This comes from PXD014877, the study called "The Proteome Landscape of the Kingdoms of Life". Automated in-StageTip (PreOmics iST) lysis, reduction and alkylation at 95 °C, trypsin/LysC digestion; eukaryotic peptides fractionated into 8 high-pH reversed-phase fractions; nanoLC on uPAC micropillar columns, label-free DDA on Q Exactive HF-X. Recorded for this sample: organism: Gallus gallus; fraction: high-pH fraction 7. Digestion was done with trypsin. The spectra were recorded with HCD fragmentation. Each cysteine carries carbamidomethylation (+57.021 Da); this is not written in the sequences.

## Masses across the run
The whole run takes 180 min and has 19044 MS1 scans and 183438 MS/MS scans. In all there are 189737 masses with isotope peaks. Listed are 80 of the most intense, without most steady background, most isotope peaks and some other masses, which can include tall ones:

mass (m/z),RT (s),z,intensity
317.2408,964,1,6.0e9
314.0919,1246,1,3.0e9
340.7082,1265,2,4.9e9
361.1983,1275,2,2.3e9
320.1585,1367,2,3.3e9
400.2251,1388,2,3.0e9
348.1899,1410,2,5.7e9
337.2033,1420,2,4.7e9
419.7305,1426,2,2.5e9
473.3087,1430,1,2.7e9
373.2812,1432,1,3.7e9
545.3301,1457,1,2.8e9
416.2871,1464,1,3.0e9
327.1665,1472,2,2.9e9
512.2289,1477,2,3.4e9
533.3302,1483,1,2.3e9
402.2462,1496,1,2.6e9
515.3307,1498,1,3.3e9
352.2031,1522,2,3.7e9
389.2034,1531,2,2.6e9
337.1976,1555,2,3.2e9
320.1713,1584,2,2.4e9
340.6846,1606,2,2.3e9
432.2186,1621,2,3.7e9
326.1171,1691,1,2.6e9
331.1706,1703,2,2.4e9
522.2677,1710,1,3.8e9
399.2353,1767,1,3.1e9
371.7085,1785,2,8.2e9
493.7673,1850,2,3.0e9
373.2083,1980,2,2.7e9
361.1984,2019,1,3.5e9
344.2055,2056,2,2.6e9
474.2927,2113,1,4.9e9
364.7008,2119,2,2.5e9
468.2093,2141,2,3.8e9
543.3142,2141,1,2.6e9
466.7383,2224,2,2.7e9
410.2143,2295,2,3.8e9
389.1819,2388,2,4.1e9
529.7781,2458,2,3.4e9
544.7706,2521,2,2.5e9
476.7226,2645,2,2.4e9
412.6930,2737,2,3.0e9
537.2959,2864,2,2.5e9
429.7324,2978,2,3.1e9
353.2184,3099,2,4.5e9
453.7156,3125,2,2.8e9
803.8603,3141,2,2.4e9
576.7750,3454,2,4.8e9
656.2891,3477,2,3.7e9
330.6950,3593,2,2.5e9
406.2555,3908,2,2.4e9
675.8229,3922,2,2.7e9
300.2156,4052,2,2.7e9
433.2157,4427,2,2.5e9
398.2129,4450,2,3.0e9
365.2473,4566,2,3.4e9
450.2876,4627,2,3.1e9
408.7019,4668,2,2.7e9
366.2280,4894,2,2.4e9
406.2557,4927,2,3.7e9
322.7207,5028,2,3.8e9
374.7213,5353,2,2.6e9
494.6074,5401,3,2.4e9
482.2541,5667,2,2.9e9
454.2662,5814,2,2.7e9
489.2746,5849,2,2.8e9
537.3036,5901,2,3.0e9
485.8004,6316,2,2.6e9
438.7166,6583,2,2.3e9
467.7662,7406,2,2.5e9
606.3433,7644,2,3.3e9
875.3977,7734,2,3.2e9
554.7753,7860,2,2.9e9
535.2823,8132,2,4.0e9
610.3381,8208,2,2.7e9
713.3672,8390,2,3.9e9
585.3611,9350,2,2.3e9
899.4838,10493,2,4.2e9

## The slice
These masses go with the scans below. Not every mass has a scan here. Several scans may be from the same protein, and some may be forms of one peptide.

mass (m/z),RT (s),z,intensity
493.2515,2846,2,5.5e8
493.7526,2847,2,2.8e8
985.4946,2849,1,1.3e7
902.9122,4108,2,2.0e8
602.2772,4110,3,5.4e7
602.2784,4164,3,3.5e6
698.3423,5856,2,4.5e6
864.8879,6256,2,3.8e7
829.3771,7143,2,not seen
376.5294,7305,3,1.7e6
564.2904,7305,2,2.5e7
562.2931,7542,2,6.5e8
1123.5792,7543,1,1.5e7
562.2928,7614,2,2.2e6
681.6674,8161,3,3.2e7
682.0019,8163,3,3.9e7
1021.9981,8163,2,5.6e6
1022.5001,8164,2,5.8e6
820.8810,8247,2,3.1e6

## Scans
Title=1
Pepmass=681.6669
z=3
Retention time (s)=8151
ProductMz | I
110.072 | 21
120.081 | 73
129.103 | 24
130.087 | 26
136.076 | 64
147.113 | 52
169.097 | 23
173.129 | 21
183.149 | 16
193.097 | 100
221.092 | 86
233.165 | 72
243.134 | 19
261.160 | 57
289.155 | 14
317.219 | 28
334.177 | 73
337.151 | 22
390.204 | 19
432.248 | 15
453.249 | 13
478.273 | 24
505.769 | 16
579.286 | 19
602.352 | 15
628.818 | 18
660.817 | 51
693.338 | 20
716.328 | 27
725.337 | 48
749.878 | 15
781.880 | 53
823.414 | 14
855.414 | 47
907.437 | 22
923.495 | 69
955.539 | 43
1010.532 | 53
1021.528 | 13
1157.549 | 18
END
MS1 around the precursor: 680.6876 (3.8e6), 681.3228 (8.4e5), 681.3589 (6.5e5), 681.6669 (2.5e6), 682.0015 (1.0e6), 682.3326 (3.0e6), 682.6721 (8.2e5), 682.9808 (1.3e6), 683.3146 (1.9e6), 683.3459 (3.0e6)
Assignment: GYIFLEYM[Oxidation]SPSHAVDAVK
Reliability: 99%
Interpreted peaks: {"imm. H": 110.072, "imm. F": 120.081, "y1-H2O": 129.103, "y1-NH3": 130.087, "imm. Y": 136.076, "y1": 147.113, "a2": 193.097, "b2": 221.092, "int(IF-CO)": 233.165, "int(LE)": 243.134, "int(IF)": 261.160, "y3": 317.219, "b3": 334.177, "int(FLE)": 390.204, "y4": 432.248, "y9-H2O++": 453.249, "y10++": 505.769, "y11++": 579.286, "y6": 602.352, "y12-CH4SO++": 628.818, "y12++": 660.817, "y13-CH4SO++": 693.338, "y13-H2O++": 716.328, "y13++": 725.337, "y14-CH4SO++": 749.878, "y14++": 781.880, "y15-CH4SO++": 823.414, "y15++": 855.414, "y9": 923.495, "y10": 1010.532}

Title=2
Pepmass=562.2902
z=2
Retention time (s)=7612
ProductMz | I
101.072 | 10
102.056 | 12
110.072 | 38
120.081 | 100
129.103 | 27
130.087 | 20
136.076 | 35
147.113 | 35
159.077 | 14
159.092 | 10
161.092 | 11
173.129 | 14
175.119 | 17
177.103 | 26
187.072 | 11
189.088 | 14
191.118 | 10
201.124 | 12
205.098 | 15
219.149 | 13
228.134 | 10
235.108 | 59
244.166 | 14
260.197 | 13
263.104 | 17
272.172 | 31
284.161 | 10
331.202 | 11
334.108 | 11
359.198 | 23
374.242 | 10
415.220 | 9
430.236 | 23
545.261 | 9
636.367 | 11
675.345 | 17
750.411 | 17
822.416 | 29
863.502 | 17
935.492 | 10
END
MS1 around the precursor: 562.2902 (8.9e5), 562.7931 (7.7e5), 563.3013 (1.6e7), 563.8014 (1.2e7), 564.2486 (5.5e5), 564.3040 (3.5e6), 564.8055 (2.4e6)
Assignment: TSIFWNDIK
Reliability: 99%
Interpreted peaks: {"imm. F": 120.081, "y1-H2O": 129.103, "y1-NH3": 130.087, "y1": 147.113, "imm. W": 159.092, "a2": 161.092, "b2": 189.088, "y2": 260.197, "b3-H2O": 284.161, "y5": 675.345, "y6": 822.416, "y7": 935.492}

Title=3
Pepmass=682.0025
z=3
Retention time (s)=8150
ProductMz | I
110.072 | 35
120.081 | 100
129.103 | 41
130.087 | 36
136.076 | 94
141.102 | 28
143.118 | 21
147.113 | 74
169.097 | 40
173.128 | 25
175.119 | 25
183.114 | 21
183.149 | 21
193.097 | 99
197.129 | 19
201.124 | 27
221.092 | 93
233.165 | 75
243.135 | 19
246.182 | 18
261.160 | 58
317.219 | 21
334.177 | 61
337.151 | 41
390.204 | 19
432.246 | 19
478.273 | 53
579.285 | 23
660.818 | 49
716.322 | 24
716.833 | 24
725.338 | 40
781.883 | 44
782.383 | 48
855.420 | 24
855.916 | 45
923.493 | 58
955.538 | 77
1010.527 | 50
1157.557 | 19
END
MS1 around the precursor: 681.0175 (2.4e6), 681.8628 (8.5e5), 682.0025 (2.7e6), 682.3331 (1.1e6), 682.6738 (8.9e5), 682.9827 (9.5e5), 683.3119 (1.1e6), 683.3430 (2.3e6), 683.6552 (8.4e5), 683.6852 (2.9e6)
Assignment: GYIFLEYM[Oxidation]SPSHAVDAVK isolated at M+1
Reliability: 99%
Interpreted peaks: {"imm. H": 110.072, "imm. F": 120.081, "y1-H2O": 129.103, "y1-NH3": 130.087, "imm. Y": 136.076, "y1": 147.113, "a2": 193.097, "b2": 221.092, "int(IF-CO)": 233.165, "int(LE)": 243.135, "y2": 246.182, "int(IF)": 261.160, "y3": 317.219, "b3": 334.177, "int(FLE)": 390.204, "y4": 432.246, "y11++": 579.285, "y12++": 660.818, "y13++": 725.338, "y14++": 781.883, "y14++ isotope": 782.383, "y15++": 855.420, "y15++ isotope": 855.916, "y9": 923.493, "y10": 1010.527, "y11": 1157.557}

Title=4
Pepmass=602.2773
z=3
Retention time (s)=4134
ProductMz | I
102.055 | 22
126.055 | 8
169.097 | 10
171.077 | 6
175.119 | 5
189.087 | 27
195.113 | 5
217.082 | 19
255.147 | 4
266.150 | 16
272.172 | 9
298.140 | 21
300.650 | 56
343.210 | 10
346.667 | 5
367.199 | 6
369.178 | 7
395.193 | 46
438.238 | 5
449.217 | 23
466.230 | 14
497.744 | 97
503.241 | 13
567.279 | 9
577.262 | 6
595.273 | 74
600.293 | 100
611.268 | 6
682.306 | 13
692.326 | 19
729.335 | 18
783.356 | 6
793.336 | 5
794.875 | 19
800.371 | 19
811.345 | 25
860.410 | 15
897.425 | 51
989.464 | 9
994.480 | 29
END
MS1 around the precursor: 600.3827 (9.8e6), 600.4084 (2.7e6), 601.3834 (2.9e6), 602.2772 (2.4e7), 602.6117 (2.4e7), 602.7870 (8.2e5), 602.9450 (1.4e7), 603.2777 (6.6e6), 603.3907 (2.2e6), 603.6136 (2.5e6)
Assignment: SEPPAEAEPPAEPCAPR
Reliability: 99%
Interpreted peaks: {"imm. E": 102.055, "int(PA)": 169.097, "y1": 175.119, "a2": 189.087, "int(PP)": 195.113, "b2": 217.082, "y2-NH3": 255.147, "int(PPA)": 266.150, "y2": 272.172, "int(PAE)": 298.140, "y5++": 300.650, "y3": 343.210, "int(PAEA)": 369.178, "int(EPPA)": 395.193, "y8++": 449.217, "int(PPAEA)": 466.230, "y9++": 497.744, "y4": 503.241, "int(PPAEAE)": 595.273, "y5": 600.293, "b6": 611.268, "b7": 682.306, "y6": 729.335, "a8": 783.356, "b8-H2O": 793.336, "y15++": 794.875, "y7": 800.371, "b8": 811.345, "y8": 897.425, "y9": 994.480}

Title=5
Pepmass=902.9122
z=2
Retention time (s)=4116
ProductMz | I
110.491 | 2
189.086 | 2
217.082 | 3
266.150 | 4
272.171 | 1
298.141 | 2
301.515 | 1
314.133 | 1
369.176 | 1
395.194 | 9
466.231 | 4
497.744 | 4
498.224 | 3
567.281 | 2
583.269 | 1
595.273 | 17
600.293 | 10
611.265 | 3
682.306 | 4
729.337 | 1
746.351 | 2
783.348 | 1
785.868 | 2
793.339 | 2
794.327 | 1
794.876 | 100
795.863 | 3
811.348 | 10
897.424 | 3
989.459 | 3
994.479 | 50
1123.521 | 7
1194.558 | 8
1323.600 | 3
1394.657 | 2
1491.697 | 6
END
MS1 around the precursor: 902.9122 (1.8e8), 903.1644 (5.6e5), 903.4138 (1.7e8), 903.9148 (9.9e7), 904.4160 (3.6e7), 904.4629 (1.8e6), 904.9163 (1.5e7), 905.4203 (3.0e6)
The same neutral mass as scan 4, at another charge and at about the same time. Shared peaks include scan 4's b8, y2, y5, y6, y8, y9, y9++ and y15++.
Assignment: SEPPAEAEPPAEPCAPR
Reliability: 99%
Interpreted peaks: {"a2": 189.086, "b2": 217.082, "int(PPA)": 266.150, "y2": 272.171, "int(PAE)": 298.141, "b3": 314.133, "int(PAEA)": 369.176, "int(EPPA)": 395.194, "int(PPAEA)": 466.231, "y9++": 497.744, "int(PAEAE)": 498.224, "y5-NH3": 583.269, "int(PPAEAE)": 595.273, "y5": 600.293, "b6": 611.265, "b7": 682.306, "y6": 729.337, "y14++": 746.351, "y7-NH3": 783.348, "y15-H2O++": 785.868, "b8-H2O": 793.339, "y15++": 794.876, "b8": 811.348, "y8": 897.424, "y9": 994.479, "y10": 1123.521, "y11": 1194.558, "y12": 1323.600, "y14": 1491.697}

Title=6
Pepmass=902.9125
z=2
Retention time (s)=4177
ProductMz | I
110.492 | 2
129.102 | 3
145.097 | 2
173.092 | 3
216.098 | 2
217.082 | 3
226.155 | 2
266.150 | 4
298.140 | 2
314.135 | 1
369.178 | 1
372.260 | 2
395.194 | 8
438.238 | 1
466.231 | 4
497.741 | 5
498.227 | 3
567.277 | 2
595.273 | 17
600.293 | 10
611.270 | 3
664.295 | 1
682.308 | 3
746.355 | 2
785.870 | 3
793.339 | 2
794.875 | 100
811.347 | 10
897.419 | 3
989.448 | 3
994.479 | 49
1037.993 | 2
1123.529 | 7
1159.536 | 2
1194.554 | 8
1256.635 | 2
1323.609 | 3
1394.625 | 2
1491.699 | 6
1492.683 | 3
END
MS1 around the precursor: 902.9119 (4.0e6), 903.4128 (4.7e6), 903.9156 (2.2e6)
Same neutral mass as scan 4, in a different charge state. Shared peaks include that scan's b6, b7, b8, y5, y8, y9, y9++ and y15++.
Assignment: SEPPAEAEPPAEPCAPR
Reliability: 99%
Interpreted peaks: {"b2": 217.082, "int(PPA)": 266.150, "int(PAE)": 298.140, "b3": 314.135, "int(PAEA)": 369.178, "int(EPPA)": 395.194, "int(PPAEA)": 466.231, "y9++": 497.741, "int(PPAEAE)": 595.273, "y5": 600.293, "b6": 611.270, "b7-H2O": 664.295, "b7": 682.308, "y14++": 746.355, "y15-H2O++": 785.870, "b8-H2O": 793.339, "y15++": 794.875, "b8": 811.347, "y8": 897.419, "y9": 994.479, "y10": 1123.529, "y11": 1194.554, "y12": 1323.609, "y13": 1394.625, "y14": 1491.699}

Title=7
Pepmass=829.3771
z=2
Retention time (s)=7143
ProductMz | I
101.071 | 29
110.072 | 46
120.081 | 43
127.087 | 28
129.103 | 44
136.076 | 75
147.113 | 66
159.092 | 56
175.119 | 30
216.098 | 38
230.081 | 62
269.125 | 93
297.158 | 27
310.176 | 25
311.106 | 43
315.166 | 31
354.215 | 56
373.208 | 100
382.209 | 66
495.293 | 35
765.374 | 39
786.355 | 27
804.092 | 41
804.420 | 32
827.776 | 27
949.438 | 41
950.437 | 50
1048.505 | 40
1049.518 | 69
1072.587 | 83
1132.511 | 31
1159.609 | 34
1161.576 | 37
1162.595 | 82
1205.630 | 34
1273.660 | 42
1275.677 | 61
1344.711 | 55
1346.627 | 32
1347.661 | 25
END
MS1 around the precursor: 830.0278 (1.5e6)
Assignment: YM[Oxidation]TISDEWEIPEK isolated at M+1
Reliability: 60%
Interpreted peaks: {"y1-H2O": 129.103, "imm. Y": 136.076, "y1": 147.113, "imm. W": 159.092, "b2": 311.106, "y3": 373.208, "y9": 1132.511}

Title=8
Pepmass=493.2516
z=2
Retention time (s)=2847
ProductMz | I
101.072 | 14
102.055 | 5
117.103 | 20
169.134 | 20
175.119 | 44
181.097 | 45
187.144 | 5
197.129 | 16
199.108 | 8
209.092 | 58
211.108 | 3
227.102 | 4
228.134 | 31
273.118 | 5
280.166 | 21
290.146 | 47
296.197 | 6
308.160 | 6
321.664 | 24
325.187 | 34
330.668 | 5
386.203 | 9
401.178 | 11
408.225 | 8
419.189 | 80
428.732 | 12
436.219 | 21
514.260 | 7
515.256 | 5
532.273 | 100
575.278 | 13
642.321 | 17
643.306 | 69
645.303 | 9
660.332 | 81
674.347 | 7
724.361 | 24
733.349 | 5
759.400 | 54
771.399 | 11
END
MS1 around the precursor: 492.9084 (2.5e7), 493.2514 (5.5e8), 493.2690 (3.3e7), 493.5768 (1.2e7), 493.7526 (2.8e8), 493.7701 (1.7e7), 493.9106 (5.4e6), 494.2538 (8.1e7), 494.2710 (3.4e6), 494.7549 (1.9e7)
Assignment: EPVQIEDR
Reliability: 99%
Interpreted peaks: {"imm. Q": 101.072, "a1": 102.055, "int(PV-CO)": 169.134, "y1": 175.119, "int(PV)": 197.129, "a2": 199.108, "b2-H2O": 209.092, "b2": 227.102, "int(VQ)": 228.134, "y2-NH3": 273.118, "y2": 290.146, "b3-H2O": 308.160, "y5-H2O++": 321.664, "int(PVQ)": 325.187, "y5++": 330.668, "y3-H2O": 401.178, "y3": 419.189, "y7++": 428.732, "b4-H2O": 436.219, "y4-H2O": 514.260, "y4": 532.273, "y5-H2O": 642.321, "y5-NH3": 643.306, "y5": 660.332, "y6": 759.400}

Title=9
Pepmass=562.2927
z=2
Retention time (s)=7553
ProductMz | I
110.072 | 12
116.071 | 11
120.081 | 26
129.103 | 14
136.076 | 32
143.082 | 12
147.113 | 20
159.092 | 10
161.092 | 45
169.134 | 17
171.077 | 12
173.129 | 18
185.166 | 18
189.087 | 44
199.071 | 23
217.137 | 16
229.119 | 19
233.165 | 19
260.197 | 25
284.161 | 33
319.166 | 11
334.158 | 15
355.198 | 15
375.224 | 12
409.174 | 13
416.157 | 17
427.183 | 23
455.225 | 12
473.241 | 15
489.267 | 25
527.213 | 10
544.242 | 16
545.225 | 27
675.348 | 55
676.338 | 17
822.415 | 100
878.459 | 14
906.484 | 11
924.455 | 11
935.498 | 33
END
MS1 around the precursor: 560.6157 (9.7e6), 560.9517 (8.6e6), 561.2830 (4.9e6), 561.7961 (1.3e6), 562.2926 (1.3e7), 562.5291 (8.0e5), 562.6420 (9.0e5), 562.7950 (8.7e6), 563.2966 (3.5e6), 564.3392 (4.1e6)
Same precursor as scan 2. Shared peaks include scan 2's b2, y1, y2, y5, y6 and y7.
Assignment: TSIFWNDIK
Reliability: 99%
Interpreted peaks: {"imm. F": 120.081, "y1-H2O": 129.103, "y1": 147.113, "imm. W": 159.092, "a2": 161.092, "b2-H2O": 171.077, "b2": 189.087, "int(DI)": 229.119, "y2": 260.197, "b3-H2O": 284.161, "int(FW)": 334.158, "y3": 375.224, "int(WND)": 416.157, "y4": 489.267, "y5": 675.348, "y6": 822.415, "y7": 935.498}

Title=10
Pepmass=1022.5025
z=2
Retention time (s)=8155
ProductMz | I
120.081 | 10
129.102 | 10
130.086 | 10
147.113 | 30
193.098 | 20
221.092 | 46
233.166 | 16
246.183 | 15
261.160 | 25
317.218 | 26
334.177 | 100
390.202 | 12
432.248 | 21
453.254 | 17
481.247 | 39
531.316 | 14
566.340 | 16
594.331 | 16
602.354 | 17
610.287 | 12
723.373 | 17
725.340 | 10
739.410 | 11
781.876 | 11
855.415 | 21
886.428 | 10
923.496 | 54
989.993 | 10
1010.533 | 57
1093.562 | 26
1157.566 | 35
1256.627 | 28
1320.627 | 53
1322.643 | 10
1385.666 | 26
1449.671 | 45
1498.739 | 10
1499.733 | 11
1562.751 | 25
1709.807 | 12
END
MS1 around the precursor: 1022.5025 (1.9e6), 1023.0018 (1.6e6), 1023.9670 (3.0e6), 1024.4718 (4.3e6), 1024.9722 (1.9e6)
Assignment: GYIFLEYM[Oxidation]SPSHAVDAVK isolated at M+1
Reliability: 99%
Interpreted peaks: {"imm. F": 120.081, "y1-H2O": 129.102, "y1-NH3": 130.086, "y1": 147.113, "a2": 193.098, "b2": 221.092, "int(IF-CO)": 233.166, "y2": 246.183, "int(IF)": 261.160, "y3": 317.218, "b3": 334.177, "int(FLE)": 390.202, "y4": 432.248, "a4": 453.254, "b4": 481.247, "y5": 531.316, "b5": 594.331, "y6": 602.354, "b6": 723.373, "y13++": 725.340, "y7": 739.410, "y14++": 781.876, "y15++": 855.415, "b7": 886.428, "y9": 923.496, "y10": 1010.533, "y11-CH4SO": 1093.562, "y11": 1157.566, "y12-CH4SO": 1256.627, "y12": 1320.627, "y13-CH4SO": 1385.666, "y13": 1449.671, "y14": 1562.751, "y15": 1709.807}

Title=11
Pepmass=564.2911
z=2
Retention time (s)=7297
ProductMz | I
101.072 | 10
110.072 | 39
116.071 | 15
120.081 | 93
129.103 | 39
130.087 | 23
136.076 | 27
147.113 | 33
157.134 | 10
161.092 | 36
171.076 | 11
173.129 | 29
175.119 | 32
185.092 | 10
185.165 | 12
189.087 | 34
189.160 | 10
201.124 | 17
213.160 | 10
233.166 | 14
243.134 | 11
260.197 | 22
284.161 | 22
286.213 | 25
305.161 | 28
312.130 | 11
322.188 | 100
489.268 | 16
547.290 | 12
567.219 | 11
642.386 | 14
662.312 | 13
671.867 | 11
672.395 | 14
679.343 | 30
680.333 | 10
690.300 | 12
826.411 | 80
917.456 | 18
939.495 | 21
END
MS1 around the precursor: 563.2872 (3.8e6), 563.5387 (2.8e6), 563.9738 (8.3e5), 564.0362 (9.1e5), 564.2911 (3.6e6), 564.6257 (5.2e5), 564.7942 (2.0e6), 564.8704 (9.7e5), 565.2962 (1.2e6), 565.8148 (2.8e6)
Relative to scan 9, this peptide measures about 4.00 Da heavier. Shared peaks include that scan's b2, y1, y2 and y4. Shifted by that mass: scan 9's y5 to 679.343, y6 to 826.411, y7 to 939.495.
Assignment: TSIFW[Trp->Kynurenin]NDIK
Reliability: 90%
Interpreted peaks: {"imm. F": 120.081, "y1-H2O": 129.103, "y1-NH3": 130.087, "y1": 147.113, "a2": 161.092, "b2-H2O": 171.076, "int(SI-CO)": 173.129, "b2": 189.087, "int(SI)": 201.124, "y2": 260.197, "b3-H2O": 284.161, "y4": 489.268, "int(FW[Trp->Kynurenin]ND)": 567.219, "y5-NH3": 662.312, "y5": 679.343, "y6": 826.411, "y7": 939.495}

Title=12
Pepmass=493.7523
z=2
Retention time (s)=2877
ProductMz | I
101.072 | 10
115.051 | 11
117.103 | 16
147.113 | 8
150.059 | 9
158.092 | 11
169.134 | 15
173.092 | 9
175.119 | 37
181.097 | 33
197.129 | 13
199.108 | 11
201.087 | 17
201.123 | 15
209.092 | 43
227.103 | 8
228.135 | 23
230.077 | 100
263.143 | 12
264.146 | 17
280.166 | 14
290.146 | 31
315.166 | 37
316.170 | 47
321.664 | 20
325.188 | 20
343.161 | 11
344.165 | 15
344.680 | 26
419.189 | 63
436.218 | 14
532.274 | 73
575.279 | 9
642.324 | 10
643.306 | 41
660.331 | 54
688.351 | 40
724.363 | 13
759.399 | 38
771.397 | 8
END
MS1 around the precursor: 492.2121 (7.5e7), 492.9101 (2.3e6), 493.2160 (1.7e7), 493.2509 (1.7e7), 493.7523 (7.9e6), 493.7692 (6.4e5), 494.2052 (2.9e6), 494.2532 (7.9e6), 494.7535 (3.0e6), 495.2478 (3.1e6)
Assignment: EPVQIEDR isolated at M+1
Reliability: 99%
Interpreted peaks: {"imm. Q": 101.072, "y1-NH3": 158.092, "int(PV-CO)": 169.134, "y1": 175.119, "int(PV)": 197.129, "a2": 199.108, "b2-H2O": 209.092, "b2": 227.103, "int(VQ)": 228.135, "y2": 290.146, "y5-H2O++": 321.664, "int(PVQ)": 325.188, "y3": 419.189, "b4-H2O": 436.218, "y4": 532.274, "y5-H2O": 642.324, "y5-NH3": 643.306, "y5": 660.331, "y6": 759.399}

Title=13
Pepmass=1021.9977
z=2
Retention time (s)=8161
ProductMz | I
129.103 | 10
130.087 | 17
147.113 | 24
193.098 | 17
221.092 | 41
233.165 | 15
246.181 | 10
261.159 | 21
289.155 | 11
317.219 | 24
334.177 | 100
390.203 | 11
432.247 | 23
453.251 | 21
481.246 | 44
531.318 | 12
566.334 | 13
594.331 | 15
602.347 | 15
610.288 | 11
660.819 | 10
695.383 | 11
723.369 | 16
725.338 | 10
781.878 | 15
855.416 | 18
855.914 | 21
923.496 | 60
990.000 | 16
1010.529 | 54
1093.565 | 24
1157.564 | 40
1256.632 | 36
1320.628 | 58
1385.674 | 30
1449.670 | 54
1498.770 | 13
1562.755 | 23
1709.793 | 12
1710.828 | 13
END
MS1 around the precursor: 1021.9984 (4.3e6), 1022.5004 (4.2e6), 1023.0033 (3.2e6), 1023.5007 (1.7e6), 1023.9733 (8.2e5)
Same neutral mass as scan 1, in a different charge state and at about the same time. The peaks in common include scan 1's y4, y6, y9, y10, y12++, y13++, y14++ and y15++.
Assignment: GYIFLEYM[Oxidation]SPSHAVDAVK
Reliability: 99%
Interpreted peaks: {"y1-H2O": 129.103, "y1-NH3": 130.087, "y1": 147.113, "a2": 193.098, "b2": 221.092, "int(IF-CO)": 233.165, "y2": 246.181, "int(IF)": 261.159, "y3": 317.219, "b3": 334.177, "int(FLE)": 390.203, "y4": 432.247, "y9-H2O++": 453.251, "b4": 481.246, "y5": 531.318, "a5": 566.334, "b5": 594.331, "y6": 602.347, "y12++": 660.819, "b6": 723.369, "y13++": 725.338, "y14++": 781.878, "y15++": 855.416, "y15++ isotope": 855.914, "y9": 923.496, "p-CH4SO++": 990.000, "y10": 1010.529, "y11-CH4SO": 1093.565, "y11": 1157.564, "y12-CH4SO": 1256.632, "y12": 1320.628, "y13-CH4SO": 1385.674, "y13": 1449.670, "y14": 1562.755}

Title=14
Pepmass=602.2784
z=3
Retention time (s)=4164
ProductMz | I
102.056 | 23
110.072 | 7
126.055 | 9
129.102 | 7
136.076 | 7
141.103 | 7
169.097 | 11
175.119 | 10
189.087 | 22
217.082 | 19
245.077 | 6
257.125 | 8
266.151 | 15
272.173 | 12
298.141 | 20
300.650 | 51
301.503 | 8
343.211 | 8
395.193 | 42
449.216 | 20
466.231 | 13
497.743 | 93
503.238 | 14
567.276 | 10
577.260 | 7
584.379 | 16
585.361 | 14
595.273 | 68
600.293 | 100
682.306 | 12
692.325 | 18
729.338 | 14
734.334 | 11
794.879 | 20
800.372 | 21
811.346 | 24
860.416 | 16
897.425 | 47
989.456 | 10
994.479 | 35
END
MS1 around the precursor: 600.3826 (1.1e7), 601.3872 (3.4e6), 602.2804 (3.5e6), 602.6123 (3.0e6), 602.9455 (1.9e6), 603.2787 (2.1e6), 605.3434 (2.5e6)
The same neutral mass as scan 6, in a different charge state and at about the same time. The peaks in common include scan 6's b2, b7, b8, y5, y8, y9, y9++ and y15++.
Assignment: SEPPAEAEPPAEPCAPR
Reliability: 99%
Interpreted peaks: {"imm. E": 102.056, "int(PA-CO)": 141.103, "int(PA)": 169.097, "y1": 175.119, "a2": 189.087, "b2": 217.082, "int(PPA)": 266.151, "y2": 272.173, "int(PAE)": 298.141, "y5++": 300.650, "y3": 343.211, "int(EPPA)": 395.193, "y8++": 449.216, "int(PPAEA)": 466.231, "y9++": 497.743, "y4": 503.238, "int(PPAEAE)": 595.273, "y5": 600.293, "b7": 682.306, "y6": 729.338, "y15++": 794.879, "y7": 800.372, "b8": 811.346, "y8": 897.425, "y9": 994.479}

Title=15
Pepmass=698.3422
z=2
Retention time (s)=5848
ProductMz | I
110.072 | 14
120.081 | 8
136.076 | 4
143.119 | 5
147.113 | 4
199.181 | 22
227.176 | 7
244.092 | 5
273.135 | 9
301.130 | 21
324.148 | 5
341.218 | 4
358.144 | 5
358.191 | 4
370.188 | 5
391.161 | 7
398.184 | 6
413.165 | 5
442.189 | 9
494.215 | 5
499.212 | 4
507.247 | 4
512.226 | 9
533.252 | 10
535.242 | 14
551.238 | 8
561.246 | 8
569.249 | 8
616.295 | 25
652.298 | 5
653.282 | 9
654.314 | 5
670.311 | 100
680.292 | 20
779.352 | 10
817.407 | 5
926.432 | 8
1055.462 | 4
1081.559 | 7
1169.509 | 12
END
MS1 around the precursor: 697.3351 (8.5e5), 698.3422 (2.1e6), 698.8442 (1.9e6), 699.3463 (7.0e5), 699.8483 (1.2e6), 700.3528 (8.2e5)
Assignment: IINEFYPEADGK
Reliability: 99%
Interpreted peaks: {"imm. F": 120.081, "imm. Y": 136.076, "y1": 147.113, "a2": 199.181, "b2": 227.176, "int(ADG)": 244.092, "b3": 341.218, "int(NEF)": 391.161, "int(PEAD)": 413.165, "y6": 616.295, "y7": 779.352, "y8": 926.432, "y9": 1055.462, "y10": 1169.509}

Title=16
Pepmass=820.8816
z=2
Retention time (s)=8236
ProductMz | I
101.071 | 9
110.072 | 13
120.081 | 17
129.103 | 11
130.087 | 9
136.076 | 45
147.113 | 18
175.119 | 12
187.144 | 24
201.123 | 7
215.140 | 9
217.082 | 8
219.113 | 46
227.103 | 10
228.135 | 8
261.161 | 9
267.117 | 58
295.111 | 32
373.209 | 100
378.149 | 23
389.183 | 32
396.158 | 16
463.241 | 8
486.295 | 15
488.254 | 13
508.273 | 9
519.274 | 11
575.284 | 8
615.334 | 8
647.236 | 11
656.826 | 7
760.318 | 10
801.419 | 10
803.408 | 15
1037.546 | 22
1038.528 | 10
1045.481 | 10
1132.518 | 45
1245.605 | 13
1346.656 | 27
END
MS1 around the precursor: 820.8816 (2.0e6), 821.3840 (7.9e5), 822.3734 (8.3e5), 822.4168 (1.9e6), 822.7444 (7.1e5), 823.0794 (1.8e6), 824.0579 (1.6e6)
Assignment: YMTISDEWEIPEK
Reliability: 99%
Interpreted peaks: {"y1-H2O": 129.103, "y1-NH3": 130.087, "imm. Y": 136.076, "y1": 147.113, "int(TI-CO)": 187.144, "int(IS)": 201.123, "int(TI)": 215.140, "int(PE)": 227.103, "a2": 267.117, "b2": 295.111, "y3": 373.209, "b3-H2O": 378.149, "b3": 396.158, "y4": 486.295, "y5": 615.334, "y6": 801.419, "y8": 1045.481, "y9": 1132.518, "y10": 1245.605, "y11": 1346.656}

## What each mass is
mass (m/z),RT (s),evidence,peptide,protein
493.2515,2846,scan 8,EPVQIEDR,EIF3B
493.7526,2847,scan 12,EPVQIEDR isolated at M+1,EIF3B
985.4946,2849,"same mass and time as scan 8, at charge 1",EPVQIEDR,EIF3B
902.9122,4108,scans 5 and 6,SEPPAEAEPPAEPCAPR,EIF3B
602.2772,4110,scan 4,SEPPAEAEPPAEPCAPR,EIF3B
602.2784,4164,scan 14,SEPPAEAEPPAEPCAPR,EIF3B
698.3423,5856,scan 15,IINEFYPEADGK,EIF3B
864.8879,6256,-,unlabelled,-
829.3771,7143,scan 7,YM[Oxidation]TISDEWEIPEK isolated at M+1 (uncertain),"EIF3B, if the peptide is right"
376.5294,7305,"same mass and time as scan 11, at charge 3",TSIFW[Trp->Kynurenin]NDIK,EIF3B
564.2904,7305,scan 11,TSIFW[Trp->Kynurenin]NDIK,EIF3B
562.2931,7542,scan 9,TSIFWNDIK,EIF3B
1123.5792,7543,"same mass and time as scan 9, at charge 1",TSIFWNDIK,EIF3B
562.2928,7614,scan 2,TSIFWNDIK,EIF3B
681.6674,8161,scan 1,GYIFLEYM[Oxidation]SPSHAVDAVK,EIF3B
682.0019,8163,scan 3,GYIFLEYM[Oxidation]SPSHAVDAVK isolated at M+1,EIF3B
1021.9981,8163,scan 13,GYIFLEYM[Oxidation]SPSHAVDAVK,EIF3B
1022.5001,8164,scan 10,GYIFLEYM[Oxidation]SPSHAVDAVK isolated at M+1,EIF3B
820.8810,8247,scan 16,YMTISDEWEIPEK,EIF3B

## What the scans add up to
- Scans 1, 2, 3, 4, 5, 6, 8, 9, 10, 11, 12, 13, 14, 15 and 16: 6 peptides of Eukaryotic translation initiation factor 3 subunit B (EIF3B, A0A8V0ZC55). These scans cover residues 105-121, 201-212, 215-232, 256-268 and 300-316 of its 798 residues. Scan 7 may belong here too.